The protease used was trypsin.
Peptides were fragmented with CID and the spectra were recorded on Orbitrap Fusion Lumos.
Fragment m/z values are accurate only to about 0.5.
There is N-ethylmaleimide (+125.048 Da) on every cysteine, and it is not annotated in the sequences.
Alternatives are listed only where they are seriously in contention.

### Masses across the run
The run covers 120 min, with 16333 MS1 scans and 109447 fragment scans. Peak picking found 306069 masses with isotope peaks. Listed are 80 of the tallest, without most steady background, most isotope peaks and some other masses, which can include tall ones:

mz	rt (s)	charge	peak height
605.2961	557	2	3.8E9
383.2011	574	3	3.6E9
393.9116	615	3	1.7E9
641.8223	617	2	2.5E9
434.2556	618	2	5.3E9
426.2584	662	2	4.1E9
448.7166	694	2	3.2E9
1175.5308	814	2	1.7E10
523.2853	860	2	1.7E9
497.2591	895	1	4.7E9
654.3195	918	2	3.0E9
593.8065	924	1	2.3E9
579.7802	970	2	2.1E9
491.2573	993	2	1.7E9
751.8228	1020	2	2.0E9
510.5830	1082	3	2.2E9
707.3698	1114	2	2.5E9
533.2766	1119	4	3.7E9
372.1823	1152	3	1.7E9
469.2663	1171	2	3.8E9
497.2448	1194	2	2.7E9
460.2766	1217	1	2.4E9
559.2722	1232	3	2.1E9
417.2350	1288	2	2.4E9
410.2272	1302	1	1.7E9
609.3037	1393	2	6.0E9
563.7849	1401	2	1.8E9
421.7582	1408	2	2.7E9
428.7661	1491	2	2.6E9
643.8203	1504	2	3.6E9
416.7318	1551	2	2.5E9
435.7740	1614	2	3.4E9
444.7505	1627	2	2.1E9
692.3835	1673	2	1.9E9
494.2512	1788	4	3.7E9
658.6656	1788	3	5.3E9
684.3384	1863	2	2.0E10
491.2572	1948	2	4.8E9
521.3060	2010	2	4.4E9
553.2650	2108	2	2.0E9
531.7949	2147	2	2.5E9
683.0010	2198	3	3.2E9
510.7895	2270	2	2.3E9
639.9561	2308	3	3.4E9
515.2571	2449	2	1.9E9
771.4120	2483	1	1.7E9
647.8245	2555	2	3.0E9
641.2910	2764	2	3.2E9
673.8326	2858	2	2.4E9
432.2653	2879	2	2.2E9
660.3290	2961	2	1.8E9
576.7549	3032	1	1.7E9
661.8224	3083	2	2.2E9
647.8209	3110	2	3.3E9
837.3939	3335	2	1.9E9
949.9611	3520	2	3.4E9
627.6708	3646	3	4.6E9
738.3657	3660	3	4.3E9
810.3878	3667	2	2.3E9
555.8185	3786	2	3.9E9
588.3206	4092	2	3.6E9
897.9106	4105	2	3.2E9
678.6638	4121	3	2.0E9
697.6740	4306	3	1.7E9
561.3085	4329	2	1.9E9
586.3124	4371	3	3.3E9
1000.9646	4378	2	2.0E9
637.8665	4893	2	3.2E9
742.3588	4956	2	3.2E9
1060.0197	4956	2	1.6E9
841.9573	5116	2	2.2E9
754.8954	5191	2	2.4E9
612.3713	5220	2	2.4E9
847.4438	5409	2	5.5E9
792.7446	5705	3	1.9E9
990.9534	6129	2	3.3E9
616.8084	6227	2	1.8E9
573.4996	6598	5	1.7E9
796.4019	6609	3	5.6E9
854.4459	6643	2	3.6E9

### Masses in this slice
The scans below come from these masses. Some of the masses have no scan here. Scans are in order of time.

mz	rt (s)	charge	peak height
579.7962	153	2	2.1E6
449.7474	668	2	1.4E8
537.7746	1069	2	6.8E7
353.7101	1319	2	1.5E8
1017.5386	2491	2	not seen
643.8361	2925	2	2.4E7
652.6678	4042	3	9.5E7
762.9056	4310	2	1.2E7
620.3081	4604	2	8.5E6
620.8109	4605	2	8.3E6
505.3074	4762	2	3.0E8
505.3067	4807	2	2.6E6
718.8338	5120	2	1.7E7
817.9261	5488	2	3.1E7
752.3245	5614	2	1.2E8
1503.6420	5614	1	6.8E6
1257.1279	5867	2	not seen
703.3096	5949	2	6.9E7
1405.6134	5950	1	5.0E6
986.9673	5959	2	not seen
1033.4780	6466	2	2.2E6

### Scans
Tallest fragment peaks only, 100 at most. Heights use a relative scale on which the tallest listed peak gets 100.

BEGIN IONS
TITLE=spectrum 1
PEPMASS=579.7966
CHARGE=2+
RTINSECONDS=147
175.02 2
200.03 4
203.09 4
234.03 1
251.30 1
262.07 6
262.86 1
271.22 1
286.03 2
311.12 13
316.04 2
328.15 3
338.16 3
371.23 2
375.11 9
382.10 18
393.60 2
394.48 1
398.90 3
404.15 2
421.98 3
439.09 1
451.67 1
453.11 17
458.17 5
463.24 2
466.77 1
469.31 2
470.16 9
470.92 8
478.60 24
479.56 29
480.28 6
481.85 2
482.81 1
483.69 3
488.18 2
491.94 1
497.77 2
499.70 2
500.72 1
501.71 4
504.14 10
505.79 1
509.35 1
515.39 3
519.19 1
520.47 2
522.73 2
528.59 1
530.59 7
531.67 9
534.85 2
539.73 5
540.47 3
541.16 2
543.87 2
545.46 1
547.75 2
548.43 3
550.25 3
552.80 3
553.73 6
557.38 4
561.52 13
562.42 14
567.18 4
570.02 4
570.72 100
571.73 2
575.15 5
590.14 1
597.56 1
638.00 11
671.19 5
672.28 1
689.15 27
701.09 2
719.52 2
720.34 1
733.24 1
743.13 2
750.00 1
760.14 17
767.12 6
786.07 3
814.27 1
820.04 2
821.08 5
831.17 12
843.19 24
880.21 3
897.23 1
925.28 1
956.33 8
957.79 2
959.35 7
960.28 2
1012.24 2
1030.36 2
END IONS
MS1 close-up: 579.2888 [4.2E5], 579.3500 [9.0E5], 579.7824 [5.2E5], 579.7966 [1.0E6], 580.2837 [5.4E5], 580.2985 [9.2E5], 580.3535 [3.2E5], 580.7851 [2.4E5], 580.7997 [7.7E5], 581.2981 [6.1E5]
Marked peaks: [(262.07, "y2 +SR"), (375.11, "y3 +L"), (504.14, "y4 +E"), (575.15, "y5 +A"), (689.15, "y6 +N"), (760.14, "y7 +A"), (831.17, "y8 +A"), (959.35, "y9 +Q"), (480.28, "y9 2+"), (200.03, "b2 +QA"), (328.15, "b3 +Q"), (470.16, "b5 +AA"), (671.19, "y6-H2O"), (311.12, "b3-NH3"), (382.10, "b4-NH3"), (453.11, "b5-NH3"), (567.18, "b6-NH3"), (767.12, "b8-NH3"), (880.21, "b9-NH3"), (956.33, "a10"), (570.72, "prec-H2O 2+"), (672.28, "y6-H2O isotope"), (960.28, "y9 isotope")]
Putative peptide: QAQAANAELSR
How sure: 99%
Other contenders: none

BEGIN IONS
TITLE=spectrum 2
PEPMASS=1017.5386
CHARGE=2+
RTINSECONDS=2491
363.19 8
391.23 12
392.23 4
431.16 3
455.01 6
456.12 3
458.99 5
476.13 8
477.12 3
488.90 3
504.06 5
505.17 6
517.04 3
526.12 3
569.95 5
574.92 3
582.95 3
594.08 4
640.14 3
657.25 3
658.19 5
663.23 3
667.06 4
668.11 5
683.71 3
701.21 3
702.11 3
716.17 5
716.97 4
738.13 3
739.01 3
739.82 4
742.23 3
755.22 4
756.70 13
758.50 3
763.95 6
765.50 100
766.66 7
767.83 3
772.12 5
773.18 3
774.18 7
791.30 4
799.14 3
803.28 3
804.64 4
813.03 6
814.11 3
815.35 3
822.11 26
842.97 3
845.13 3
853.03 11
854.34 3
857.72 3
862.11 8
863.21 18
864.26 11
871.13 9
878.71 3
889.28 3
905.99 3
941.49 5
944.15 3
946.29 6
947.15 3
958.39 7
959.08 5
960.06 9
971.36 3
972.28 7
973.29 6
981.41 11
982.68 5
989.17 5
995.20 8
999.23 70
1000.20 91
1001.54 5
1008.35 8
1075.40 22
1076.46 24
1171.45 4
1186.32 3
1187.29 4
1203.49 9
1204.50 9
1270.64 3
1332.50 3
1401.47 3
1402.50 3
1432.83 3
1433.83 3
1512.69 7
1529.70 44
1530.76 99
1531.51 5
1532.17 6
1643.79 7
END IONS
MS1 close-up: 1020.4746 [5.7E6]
Marked peaks: [(663.23, "y6"), (863.21, "y8 +VT"), (1075.40, "y10 +PD"), (1203.49, "y11 +Q"), (1529.70, "y14 +PTQ"), (765.50, "y14 2+"), (822.11, "y15 2+ +I"), (960.06, "y17 2+ +YI"), (391.23, "b4"), (504.06, "b5 +I"), (958.39, "b9"), (1643.79, "b16"), (1512.69, "y14-NH3"), (363.19, "a4"), (476.13, "a5"), (392.23, "b4 isotope"), (864.26, "y8 isotope")]
Putative peptide: GGYIIPTQQPDVTTTASRK at M+1
How sure: 98%
Other contenders: none

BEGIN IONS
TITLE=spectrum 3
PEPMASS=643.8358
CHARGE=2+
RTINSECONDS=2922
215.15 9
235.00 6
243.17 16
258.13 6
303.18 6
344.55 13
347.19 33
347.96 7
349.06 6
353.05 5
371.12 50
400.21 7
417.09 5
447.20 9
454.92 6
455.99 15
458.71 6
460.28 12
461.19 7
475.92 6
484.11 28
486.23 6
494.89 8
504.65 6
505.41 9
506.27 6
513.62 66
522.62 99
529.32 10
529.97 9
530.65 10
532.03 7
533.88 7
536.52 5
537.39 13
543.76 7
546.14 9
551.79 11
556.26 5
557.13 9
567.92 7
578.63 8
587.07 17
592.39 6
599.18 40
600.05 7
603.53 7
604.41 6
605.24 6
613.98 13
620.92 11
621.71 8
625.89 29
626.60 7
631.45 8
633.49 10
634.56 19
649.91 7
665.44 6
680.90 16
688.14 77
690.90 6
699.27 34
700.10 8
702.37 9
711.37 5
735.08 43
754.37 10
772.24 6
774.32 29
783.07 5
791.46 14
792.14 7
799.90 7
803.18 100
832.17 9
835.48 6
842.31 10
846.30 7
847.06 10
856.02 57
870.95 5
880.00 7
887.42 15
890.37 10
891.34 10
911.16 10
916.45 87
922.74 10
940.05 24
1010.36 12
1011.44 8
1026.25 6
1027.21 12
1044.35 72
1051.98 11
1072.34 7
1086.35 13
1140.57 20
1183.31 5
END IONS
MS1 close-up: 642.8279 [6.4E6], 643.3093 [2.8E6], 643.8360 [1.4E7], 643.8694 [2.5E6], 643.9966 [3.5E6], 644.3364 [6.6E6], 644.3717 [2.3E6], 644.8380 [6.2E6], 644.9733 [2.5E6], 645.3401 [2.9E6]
Marked peaks: [(347.19, "y3 +AEK"), (460.28, "y4 +I"), (688.14, "y6 +PM"), (344.55, "y6 2+"), (803.18, "y7 +D"), (916.45, "y8 +I"), (458.71, "y8 2+"), (1044.35, "y9 +Q"), (522.62, "y9 2+"), (243.17, "b2 +IE"), (371.12, "b3 +Q"), (484.11, "b4 +I"), (599.18, "b5 +D"), (1140.57, "b10"), (353.05, "b3-H2O"), (215.15, "a2"), (634.56, "prec-H2O 2+"), (600.05, "b5 isotope")]
Putative peptide: IEQIDPMIAEK
How sure: 99%
Other contenders: none

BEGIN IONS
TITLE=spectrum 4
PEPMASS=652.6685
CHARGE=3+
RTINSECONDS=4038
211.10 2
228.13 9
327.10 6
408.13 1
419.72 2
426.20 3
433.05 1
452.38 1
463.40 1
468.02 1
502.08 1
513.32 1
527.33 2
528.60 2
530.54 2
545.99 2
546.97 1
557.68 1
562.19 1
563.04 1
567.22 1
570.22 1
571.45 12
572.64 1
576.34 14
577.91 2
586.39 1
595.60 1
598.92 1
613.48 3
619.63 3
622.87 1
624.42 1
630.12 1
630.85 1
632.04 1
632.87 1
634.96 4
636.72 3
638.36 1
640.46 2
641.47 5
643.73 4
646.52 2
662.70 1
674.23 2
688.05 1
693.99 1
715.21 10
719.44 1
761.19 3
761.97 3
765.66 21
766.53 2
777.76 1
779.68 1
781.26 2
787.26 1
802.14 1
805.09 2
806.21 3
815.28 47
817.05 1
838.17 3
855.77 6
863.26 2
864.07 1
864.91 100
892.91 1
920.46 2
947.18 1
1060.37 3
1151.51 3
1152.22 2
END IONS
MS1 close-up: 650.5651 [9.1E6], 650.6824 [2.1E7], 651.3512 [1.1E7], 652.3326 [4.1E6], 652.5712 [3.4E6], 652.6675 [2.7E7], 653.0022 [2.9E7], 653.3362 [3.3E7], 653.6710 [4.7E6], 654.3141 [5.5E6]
Marked peaks: [(838.17, "y8"), (1151.51, "y11 +PSE"), (576.34, "y11 2+"), (715.21, "y13 2+ +FM"), (765.66, "y14 2+ +T"), (815.28, "y15 2+ +V"), (864.91, "y16 2+ +V"), (619.63, "y17 3+ +Q"), (228.13, "b2 +VQ"), (327.10, "b3 +V"), (426.20, "b4 +V"), (527.33, "b5 +T"), (636.72, "b12 2+"), (571.45, "y16-NH3 3+ or y16-H2O 3+")]
Putative peptide: VQVVTFMPSEGPTDLHAK
How sure: 99%
Other contenders: none

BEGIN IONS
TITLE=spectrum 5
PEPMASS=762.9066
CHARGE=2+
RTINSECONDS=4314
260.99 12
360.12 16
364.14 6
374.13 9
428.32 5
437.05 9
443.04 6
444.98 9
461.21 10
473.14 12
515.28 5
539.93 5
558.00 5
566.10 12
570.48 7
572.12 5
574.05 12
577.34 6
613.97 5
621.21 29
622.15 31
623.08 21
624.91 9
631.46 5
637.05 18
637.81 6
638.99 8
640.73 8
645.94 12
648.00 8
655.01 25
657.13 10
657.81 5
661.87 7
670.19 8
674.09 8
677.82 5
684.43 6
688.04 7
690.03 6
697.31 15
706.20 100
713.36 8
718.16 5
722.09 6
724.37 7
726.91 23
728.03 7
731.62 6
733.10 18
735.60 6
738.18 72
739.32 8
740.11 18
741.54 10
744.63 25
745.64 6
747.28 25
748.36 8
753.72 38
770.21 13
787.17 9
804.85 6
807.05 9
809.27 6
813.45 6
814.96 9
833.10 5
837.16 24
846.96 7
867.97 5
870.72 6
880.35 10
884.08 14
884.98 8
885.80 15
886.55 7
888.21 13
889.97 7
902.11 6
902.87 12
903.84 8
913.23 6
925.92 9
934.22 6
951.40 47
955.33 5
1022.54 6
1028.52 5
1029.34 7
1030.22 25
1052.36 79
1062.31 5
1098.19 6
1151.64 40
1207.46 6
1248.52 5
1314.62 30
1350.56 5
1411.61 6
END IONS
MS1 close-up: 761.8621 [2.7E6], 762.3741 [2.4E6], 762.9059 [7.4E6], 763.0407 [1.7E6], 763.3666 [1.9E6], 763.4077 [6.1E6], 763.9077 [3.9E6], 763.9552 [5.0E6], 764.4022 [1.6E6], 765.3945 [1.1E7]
Marked peaks: [(437.05, "y3 +YVR"), (566.10, "y4 +E"), (637.05, "y5 +A"), (738.18, "y6 +T"), (837.16, "y7 +V"), (951.40, "y8 +N"), (1052.36, "y9 +T"), (1151.64, "y10 +V"), (1314.62, "y11 +Y"), (657.81, "y11 2+"), (1411.61, "y12 +P"), (706.20, "y12 2+"), (374.13, "b3 +IPY"), (473.14, "b4 +V"), (574.05, "b5 +T"), (688.04, "b6 +N"), (787.17, "b7 +V"), (888.21, "b8 +T"), (1350.56, "b12"), (934.22, "y8-NH3"), (670.19, "b6-H2O"), (770.21, "b7-NH3"), (444.98, "a4"), (753.72, "prec-H2O 2+"), (739.32, "y6 isotope")]
Putative peptide: IPYVTNVTAEYVR
How sure: 99%
Other contenders: none

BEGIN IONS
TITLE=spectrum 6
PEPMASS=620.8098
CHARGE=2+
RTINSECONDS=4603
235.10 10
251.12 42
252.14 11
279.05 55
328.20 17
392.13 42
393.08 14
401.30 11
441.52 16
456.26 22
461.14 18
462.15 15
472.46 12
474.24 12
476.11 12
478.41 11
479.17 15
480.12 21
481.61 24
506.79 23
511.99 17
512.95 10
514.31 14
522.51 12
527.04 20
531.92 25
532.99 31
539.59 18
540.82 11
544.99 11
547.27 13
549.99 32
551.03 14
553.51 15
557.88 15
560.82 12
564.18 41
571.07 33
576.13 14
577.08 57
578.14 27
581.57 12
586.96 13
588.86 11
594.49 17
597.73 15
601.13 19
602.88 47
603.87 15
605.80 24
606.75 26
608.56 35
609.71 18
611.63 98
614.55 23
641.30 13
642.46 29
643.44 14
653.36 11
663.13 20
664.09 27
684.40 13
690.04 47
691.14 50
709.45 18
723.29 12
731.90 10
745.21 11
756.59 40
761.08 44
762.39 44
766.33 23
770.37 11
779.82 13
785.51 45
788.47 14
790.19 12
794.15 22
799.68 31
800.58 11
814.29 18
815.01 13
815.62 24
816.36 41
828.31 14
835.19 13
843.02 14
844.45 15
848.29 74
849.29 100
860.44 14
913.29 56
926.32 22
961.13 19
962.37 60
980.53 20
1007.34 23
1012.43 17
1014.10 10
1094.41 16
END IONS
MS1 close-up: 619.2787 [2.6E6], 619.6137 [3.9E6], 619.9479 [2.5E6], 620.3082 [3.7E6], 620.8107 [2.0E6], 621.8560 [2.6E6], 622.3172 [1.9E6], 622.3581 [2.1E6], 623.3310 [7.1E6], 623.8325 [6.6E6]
Marked peaks: [(577.08, "y5"), (690.04, "y6 +I"), (761.08, "y7 +A"), (848.29, "y8 +S"), (279.05, "b2 +DY"), (392.13, "b3 +L"), (479.17, "b4 +S"), (549.99, "b5 +A"), (663.13, "b6 +I"), (461.14, "b4-H2O"), (251.12, "a2"), (393.08, "b3 isotope"), (551.03, "b5 isotope"), (578.14, "y5 isotope")]
Putative peptide: DYLSAIDDISK at M+1
How sure: 98%
Other contenders: none

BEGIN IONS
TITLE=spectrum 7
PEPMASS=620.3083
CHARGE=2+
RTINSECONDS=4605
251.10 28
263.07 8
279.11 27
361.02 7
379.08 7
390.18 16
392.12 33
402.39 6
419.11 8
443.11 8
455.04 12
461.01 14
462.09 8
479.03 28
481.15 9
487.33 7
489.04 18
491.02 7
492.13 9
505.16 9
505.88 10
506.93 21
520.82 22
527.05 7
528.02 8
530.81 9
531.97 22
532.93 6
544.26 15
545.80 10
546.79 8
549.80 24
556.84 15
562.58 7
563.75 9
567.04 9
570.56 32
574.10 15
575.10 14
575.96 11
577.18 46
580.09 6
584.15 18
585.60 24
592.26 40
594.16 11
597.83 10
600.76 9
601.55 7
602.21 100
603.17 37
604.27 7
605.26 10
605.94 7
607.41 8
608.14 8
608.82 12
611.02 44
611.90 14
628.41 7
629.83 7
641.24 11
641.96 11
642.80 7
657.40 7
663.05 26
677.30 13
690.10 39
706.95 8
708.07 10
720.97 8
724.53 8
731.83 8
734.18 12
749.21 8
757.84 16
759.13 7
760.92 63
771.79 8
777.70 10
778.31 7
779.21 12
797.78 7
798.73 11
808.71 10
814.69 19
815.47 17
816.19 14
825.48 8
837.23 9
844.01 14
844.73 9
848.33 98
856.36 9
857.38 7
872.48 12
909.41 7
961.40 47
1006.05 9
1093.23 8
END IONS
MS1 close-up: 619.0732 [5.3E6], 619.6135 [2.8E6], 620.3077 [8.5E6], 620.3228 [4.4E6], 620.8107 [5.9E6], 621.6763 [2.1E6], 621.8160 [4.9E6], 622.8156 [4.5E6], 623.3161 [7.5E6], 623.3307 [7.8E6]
Marked peaks: [(577.18, "y5"), (690.10, "y6 +I"), (760.92, "y7 +A"), (848.33, "y8 +S"), (961.40, "y9 +L"), (481.15, "y9 2+"), (279.11, "b2 +DY"), (392.12, "b3 +L"), (479.03, "b4 +S"), (663.05, "b6 +AI"), (778.31, "b7 +D"), (1093.23, "b10 +DIS"), (461.01, "b4-H2O"), (251.10, "a2"), (611.02, "prec-H2O 2+")]
Putative peptide: DYLSAIDDISK
How sure: 99%
Other contenders: none

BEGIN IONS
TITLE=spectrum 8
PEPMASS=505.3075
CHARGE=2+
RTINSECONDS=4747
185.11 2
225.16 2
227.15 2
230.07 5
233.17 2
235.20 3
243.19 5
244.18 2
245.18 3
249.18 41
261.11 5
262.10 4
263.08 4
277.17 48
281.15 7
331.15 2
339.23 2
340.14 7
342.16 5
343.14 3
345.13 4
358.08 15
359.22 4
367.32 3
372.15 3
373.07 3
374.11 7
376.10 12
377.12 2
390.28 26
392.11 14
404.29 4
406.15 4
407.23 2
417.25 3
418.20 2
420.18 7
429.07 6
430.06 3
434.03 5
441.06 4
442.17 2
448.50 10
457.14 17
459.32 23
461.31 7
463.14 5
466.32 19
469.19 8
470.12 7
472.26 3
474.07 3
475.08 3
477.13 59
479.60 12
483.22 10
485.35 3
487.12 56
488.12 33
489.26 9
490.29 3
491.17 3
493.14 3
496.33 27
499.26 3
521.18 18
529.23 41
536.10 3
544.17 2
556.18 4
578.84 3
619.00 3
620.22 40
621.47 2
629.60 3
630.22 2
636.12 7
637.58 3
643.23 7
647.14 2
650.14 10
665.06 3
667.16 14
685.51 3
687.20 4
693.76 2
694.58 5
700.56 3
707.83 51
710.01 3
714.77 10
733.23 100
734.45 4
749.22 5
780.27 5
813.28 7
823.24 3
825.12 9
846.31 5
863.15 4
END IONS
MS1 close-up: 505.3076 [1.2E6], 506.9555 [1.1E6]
Marked peaks: [(374.11, "y3 +LNK"), (521.18, "y4 +F"), (620.22, "y5 +V"), (733.23, "y6 +I"), (277.17, "b2 +YL"), (390.28, "b3 +I"), (372.15, "b3-H2O"), (249.18, "a2"), (496.33, "prec-H2O 2+")]
Putative peptide: YLIVFLNK
How sure: 99%
Other contenders: none

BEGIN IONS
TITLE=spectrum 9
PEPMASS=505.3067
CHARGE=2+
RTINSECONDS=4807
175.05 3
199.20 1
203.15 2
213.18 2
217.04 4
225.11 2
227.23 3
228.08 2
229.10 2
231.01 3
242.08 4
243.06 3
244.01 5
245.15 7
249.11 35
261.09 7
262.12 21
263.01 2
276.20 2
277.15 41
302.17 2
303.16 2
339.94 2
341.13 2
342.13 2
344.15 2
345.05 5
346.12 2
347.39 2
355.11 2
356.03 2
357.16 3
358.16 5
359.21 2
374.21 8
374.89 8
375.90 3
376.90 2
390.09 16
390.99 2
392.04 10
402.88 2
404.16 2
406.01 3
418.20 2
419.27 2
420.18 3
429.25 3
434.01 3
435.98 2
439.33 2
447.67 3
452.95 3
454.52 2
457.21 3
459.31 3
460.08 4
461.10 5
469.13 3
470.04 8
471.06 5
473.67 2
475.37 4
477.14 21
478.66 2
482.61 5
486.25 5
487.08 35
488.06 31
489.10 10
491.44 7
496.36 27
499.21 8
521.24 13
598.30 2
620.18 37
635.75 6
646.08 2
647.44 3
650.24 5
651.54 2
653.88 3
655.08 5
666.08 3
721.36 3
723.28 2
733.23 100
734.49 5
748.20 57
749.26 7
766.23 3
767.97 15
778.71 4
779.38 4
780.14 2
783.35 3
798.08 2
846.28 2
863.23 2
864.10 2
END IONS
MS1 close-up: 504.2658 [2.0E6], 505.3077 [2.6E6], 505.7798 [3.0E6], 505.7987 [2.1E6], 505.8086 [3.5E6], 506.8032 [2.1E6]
Same precursor as scan 8. Recurring here: that scan's b2, b3, y3, y4, y5 and y6.
Marked peaks: [(374.21, "y3 +LNK"), (521.24, "y4 +F"), (620.18, "y5 +V"), (733.23, "y6 +I"), (277.15, "b2 +YL"), (390.09, "b3 +I"), (244.01, "y2-NH3"), (249.11, "a2"), (496.36, "prec-H2O 2+"), (390.99, "b3 isotope")]
Putative peptide: YLIVFLNK
How sure: 99%
Other contenders: none

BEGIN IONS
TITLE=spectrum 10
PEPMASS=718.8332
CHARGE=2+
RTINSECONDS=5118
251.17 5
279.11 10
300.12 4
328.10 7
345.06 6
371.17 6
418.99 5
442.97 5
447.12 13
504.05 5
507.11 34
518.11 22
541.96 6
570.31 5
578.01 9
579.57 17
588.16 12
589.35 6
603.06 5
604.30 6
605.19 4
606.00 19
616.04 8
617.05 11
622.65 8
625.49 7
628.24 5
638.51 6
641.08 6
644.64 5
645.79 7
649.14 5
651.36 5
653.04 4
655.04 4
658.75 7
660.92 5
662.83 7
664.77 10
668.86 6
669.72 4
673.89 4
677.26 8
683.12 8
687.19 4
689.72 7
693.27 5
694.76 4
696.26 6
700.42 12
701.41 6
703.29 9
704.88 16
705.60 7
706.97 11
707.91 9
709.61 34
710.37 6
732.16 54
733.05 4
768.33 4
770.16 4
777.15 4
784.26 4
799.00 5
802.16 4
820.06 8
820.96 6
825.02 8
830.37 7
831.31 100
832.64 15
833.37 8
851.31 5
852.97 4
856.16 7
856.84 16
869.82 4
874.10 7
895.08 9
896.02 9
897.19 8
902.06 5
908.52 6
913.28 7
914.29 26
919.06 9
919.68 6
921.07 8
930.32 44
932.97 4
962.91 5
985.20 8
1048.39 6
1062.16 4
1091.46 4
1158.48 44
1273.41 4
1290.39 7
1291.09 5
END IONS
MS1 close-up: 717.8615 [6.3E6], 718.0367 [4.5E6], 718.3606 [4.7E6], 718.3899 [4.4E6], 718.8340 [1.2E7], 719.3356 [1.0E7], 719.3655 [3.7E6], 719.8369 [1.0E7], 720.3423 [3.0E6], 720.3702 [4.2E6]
Marked peaks: [(518.11, "y4"), (617.05, "y5 +V"), (732.16, "y6 +D"), (831.31, "y7 +V"), (930.32, "y8 +V"), (1158.48, "y9 +C"), (579.57, "y9 2+"), (1273.41, "y10 +D"), (279.11, "b2 +YD"), (507.11, "b3 +C"), (606.00, "b4 +V"), (704.88, "b5 +V"), (820.06, "b6 +D"), (919.06, "b7 +V"), (1048.39, "b8 +E"), (1290.39, "b10 +EL"), (913.28, "y8-NH3"), (588.16, "b4-H2O"), (687.19, "b5-H2O"), (802.16, "b6-H2O"), (578.01, "a4"), (709.61, "prec-H2O 2+"), (589.35, "b4-H2O isotope"), (733.05, "y6 isotope")]
Putative peptide: YDCVVDVEELK
How sure: 99%
Other contenders: none

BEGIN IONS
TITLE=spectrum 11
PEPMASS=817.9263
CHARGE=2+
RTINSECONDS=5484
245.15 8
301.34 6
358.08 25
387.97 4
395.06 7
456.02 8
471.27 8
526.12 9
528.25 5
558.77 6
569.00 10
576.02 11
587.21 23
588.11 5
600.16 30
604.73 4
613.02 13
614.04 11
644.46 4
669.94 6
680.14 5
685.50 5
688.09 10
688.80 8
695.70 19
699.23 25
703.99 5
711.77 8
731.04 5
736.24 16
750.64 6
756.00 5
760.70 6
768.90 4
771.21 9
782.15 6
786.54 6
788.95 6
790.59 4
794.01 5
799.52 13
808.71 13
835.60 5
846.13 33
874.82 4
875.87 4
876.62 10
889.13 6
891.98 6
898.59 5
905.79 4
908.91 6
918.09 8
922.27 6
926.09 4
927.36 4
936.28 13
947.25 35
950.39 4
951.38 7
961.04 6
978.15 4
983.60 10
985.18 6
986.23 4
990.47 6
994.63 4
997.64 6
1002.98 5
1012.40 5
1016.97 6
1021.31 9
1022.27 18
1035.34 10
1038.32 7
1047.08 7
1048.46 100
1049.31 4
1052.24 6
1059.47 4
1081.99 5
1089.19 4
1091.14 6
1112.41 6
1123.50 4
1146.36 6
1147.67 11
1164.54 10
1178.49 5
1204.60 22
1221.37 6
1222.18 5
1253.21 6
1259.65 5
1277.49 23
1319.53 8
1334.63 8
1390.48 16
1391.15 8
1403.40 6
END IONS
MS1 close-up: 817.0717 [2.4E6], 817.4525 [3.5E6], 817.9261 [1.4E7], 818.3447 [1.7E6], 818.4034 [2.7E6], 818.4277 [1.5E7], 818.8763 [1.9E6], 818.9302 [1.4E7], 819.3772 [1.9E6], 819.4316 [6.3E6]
Marked peaks: [(358.08, "y4"), (471.27, "y5 +I"), (600.16, "y6 +E"), (699.23, "y7 +V"), (846.13, "y8 +F"), (947.25, "y9 +T"), (1048.46, "y10 +T"), (1147.67, "y11 +V"), (1204.60, "y12 +G"), (1319.53, "y13 +D"), (1390.48, "y14 +A"), (695.70, "y14 2+"), (245.15, "b2 +MI"), (587.21, "b6"), (688.09, "b7 +T"), (936.28, "b9 +TF"), (1035.34, "b10 +V"), (1164.54, "b11 +E"), (1277.49, "b12 +I"), (1334.63, "b13 +G"), (569.00, "b6-H2O"), (771.21, "b8-H2O"), (1146.36, "b11-H2O"), (808.71, "prec-H2O 2+"), (588.11, "b6 isotope"), (1049.31, "y10 isotope")]
Putative peptide: MIADGVTTFVEIGPGK
How sure: 99%
Other contenders: none

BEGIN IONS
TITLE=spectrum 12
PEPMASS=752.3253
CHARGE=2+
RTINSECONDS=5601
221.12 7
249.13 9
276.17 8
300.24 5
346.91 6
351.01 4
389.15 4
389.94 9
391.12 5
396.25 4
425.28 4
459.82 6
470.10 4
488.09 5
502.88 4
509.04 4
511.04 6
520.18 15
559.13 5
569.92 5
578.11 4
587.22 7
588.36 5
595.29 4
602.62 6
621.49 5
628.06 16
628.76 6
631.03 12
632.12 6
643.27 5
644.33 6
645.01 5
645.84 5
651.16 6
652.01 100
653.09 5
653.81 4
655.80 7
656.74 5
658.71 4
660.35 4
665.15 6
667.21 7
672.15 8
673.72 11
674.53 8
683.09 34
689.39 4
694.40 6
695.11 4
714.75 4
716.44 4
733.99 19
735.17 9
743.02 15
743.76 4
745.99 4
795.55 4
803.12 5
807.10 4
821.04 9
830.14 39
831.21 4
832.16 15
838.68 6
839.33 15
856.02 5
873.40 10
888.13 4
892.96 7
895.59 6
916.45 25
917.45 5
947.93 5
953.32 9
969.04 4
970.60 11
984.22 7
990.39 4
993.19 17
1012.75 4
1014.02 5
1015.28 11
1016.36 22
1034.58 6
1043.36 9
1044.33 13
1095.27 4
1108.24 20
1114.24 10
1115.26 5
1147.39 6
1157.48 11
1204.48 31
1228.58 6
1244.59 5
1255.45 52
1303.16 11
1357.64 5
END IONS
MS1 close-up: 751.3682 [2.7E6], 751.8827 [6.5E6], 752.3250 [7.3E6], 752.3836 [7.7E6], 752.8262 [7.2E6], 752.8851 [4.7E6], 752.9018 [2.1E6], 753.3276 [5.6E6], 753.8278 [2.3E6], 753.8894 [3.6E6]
Marked peaks: [(276.17, "y2 +TR"), (520.18, "y4 +ED"), (683.09, "y5 +Y"), (830.14, "y6 +F"), (993.19, "y7 +Y"), (1108.24, "y8 +D"), (1255.45, "y9 +F"), (628.06, "y9 2+"), (249.13, "b2 +TF"), (511.04, "b4 +FD"), (821.04, "b6 +YF"), (984.22, "b7 +Y"), (665.15, "y5-H2O"), (803.12, "b6-H2O"), (1095.27, "b8-H2O"), (743.02, "prec-H2O 2+"), (831.21, "y6 isotope")]
Putative peptide: TFFDYFYEDTR
How sure: 99%
Other contenders: none

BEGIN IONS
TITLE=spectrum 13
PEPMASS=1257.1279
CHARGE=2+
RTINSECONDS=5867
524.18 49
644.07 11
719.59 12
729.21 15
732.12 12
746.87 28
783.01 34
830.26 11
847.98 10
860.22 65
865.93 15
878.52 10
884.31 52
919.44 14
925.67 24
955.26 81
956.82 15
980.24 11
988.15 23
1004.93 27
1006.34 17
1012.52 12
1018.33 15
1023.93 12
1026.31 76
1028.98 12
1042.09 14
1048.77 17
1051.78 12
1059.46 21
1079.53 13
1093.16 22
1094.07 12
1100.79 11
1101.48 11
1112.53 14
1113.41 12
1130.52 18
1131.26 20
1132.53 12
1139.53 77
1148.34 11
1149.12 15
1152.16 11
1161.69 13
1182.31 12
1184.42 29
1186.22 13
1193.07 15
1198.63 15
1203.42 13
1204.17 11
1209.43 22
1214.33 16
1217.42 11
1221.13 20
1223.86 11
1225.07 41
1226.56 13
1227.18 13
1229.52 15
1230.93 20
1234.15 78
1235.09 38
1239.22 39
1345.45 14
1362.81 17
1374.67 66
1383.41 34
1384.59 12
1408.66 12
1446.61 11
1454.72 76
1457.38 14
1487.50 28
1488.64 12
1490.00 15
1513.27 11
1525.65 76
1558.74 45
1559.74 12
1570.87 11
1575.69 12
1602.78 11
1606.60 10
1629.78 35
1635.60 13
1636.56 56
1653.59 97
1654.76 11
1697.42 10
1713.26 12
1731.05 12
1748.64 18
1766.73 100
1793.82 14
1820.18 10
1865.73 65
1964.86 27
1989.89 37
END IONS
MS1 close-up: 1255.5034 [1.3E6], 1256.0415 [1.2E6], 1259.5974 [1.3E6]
Marked peaks: [(524.18, "y4"), (783.01, "y7 +SGD"), (884.31, "y8 +T"), (955.26, "y9 +A"), (1026.31, "y10 +A"), (1139.53, "y11 +L"), (1383.41, "y13 +ED"), (1454.72, "y14 +A"), (1525.65, "y15 +A"), (1653.59, "y16 +Q"), (1766.73, "y17 +I"), (1865.73, "y18 +V"), (1964.86, "y19 +V"), (1193.07, "y22 2+ +QEY"), (860.22, "b7"), (1059.46, "b9 +QA"), (1130.52, "b10 +A"), (1374.67, "b12 +ED"), (1487.50, "b13 +L"), (1558.74, "b14 +A"), (1629.78, "b15 +A"), (1989.89, "b19"), (729.21, "b6-H2O"), (1112.53, "b10-H2O"), (1384.59, "y13 isotope"), (1488.64, "b13 isotope"), (1559.74, "b14 isotope"), (1654.76, "y16 isotope")]
Putative peptide: KQEYVVIQAAEDLAATSGDSVYR
How sure: 99%
Other contenders: none

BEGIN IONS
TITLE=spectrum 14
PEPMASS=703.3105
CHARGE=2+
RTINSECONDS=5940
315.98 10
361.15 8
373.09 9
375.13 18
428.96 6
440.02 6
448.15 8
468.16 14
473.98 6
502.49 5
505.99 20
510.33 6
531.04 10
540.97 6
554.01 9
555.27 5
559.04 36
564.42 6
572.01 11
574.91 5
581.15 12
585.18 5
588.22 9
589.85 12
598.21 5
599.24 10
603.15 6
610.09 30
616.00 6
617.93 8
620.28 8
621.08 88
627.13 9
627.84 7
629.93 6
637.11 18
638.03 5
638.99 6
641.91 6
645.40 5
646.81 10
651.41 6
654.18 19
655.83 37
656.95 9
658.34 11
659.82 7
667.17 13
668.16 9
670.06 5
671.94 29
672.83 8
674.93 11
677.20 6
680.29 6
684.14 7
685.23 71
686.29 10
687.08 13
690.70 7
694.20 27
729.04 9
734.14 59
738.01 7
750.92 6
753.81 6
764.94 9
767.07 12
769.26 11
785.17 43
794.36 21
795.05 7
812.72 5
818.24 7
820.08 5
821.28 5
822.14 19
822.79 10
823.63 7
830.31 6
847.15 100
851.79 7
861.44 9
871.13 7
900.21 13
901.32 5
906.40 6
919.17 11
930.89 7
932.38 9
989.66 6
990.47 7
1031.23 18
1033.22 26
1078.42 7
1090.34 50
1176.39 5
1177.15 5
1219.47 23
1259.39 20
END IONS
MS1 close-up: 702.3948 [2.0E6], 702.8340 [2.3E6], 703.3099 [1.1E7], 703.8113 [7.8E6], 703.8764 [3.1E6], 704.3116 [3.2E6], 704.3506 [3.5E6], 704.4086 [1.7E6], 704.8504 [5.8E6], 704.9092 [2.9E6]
Marked peaks: [(375.13, "y2 +CK"), (505.99, "y3 +M"), (621.08, "y4 +D"), (734.14, "y5 +L"), (847.15, "y6 +L"), (1033.22, "y7 +W"), (1090.34, "y8 +G"), (1219.47, "y9 +E"), (610.09, "y9 2+"), (315.98, "b3 +GEE"), (373.09, "b4 +G"), (559.04, "b5 +W"), (785.17, "b7 +LL"), (900.21, "b8 +D"), (1031.23, "b9 +M"), (1259.39, "b10 +C"), (540.97, "b5-H2O"), (654.18, "b6-H2O"), (531.04, "a5"), (694.20, "prec-H2O 2+"), (901.32, "b8 isotope")]
Putative peptide: GEEGWLLDMCK
How sure: 99%
Other contenders: none

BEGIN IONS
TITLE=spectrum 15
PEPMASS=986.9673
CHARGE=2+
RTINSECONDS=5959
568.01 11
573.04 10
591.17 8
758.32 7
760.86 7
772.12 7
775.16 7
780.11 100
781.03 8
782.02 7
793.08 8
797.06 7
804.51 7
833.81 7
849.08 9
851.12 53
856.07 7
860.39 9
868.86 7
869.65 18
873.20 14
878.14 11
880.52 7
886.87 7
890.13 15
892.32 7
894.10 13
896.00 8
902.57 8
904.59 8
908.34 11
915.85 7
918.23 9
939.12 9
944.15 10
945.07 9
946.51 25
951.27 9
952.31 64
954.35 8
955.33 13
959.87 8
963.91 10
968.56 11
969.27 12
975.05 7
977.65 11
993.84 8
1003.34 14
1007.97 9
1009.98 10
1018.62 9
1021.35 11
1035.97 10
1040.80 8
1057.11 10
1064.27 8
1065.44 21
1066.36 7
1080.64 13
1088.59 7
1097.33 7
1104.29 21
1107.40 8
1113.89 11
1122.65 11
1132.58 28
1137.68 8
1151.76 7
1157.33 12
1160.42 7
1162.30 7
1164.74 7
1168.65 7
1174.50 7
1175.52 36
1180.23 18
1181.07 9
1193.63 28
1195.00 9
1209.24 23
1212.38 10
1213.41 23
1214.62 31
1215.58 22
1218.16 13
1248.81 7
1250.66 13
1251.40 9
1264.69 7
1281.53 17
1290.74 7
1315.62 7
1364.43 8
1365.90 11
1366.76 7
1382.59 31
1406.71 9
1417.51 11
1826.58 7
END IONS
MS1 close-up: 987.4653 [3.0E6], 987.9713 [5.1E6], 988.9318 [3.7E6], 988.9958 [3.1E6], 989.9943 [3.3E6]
Marked peaks: [(568.01, "y4"), (780.11, "y6 +PD"), (851.12, "y7 +A"), (952.31, "y8 +T"), (1065.44, "y9 +I"), (1180.23, "y10 +D"), (1281.53, "y11 +T"), (1382.59, "y12 +T"), (591.17, "b5"), (793.08, "b7 +TT"), (908.34, "b8 +D"), (1021.35, "b9 +I"), (1122.65, "b10 +T"), (1193.63, "b11 +A"), (1162.30, "y10-H2O"), (1364.43, "y12-H2O"), (775.16, "b7-H2O"), (1003.34, "b9-H2O"), (1175.52, "b11-H2O"), (781.03, "y6 isotope"), (1066.36, "y9 isotope"), (1181.07, "y10 isotope")]
Putative peptide: FSWGLTTDITAPDYETR
How sure: 99%
Other contenders: none

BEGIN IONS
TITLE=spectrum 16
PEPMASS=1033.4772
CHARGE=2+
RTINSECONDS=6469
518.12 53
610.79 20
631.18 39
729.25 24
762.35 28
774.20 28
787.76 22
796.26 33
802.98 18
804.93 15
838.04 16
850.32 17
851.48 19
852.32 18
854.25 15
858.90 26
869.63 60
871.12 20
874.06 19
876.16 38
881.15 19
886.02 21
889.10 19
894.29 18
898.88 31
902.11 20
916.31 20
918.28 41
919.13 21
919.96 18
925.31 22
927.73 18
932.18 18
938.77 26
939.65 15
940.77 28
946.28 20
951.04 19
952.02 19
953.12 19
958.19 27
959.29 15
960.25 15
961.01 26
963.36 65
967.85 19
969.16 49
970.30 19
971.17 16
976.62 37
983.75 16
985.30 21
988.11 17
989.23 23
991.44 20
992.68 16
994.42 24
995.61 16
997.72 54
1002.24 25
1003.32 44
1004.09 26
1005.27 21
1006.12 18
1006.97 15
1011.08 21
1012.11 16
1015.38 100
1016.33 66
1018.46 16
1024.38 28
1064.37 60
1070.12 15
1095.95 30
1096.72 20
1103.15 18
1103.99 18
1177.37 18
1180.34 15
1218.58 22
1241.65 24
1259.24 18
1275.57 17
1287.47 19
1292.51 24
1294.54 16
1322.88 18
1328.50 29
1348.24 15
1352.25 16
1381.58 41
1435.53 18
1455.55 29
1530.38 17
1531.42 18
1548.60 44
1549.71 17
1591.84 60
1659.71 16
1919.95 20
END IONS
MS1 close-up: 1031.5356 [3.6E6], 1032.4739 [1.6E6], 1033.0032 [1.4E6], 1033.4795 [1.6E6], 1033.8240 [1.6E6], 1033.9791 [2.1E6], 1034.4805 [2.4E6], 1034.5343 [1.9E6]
Marked peaks: [(518.12, "y4"), (631.18, "y5 +I"), (762.35, "y6 +M"), (876.16, "y7 +N"), (963.36, "y8 +S"), (1064.37, "y9 +T"), (1177.37, "y10 +L"), (1292.51, "y11 +D"), (1455.55, "y12 +Y"), (1659.71, "y14 +GF"), (894.29, "y15 2+ +Q"), (967.85, "y16 2+ +F"), (774.20, "b6"), (889.10, "b7 +D"), (1002.24, "b8 +L"), (1435.53, "b12"), (1548.60, "b13 +I"), (946.28, "y8-NH3"), (871.12, "b7-H2O"), (985.30, "b8-NH3"), (1287.47, "b11-NH3"), (1024.38, "prec-H2O 2+"), (1549.71, "b13 isotope")]
Putative peptide: MFQGFYDLTSNMITQNR
How sure: 99%
Other contenders: none

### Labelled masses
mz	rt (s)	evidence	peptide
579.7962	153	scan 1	QAQAANAELSR
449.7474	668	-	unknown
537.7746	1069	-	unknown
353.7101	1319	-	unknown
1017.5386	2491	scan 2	GGYIIPTQQPDVTTTASRK at M+1
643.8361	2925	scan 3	IEQIDPMIAEK
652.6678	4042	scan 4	VQVVTFMPSEGPTDLHAK
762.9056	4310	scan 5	IPYVTNVTAEYVR
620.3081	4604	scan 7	DYLSAIDDISK
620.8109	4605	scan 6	DYLSAIDDISK at M+1
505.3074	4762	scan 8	YLIVFLNK
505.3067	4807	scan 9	YLIVFLNK
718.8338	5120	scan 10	YDCVVDVEELK
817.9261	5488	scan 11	MIADGVTTFVEIGPGK
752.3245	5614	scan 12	TFFDYFYEDTR
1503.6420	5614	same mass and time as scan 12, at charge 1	TFFDYFYEDTR
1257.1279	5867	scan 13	KQEYVVIQAAEDLAATSGDSVYR
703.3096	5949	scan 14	GEEGWLLDMCK
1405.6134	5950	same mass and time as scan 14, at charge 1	GEEGWLLDMCK
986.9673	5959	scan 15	FSWGLTTDITAPDYETR
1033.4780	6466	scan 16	MFQGFYDLTSNMITQNR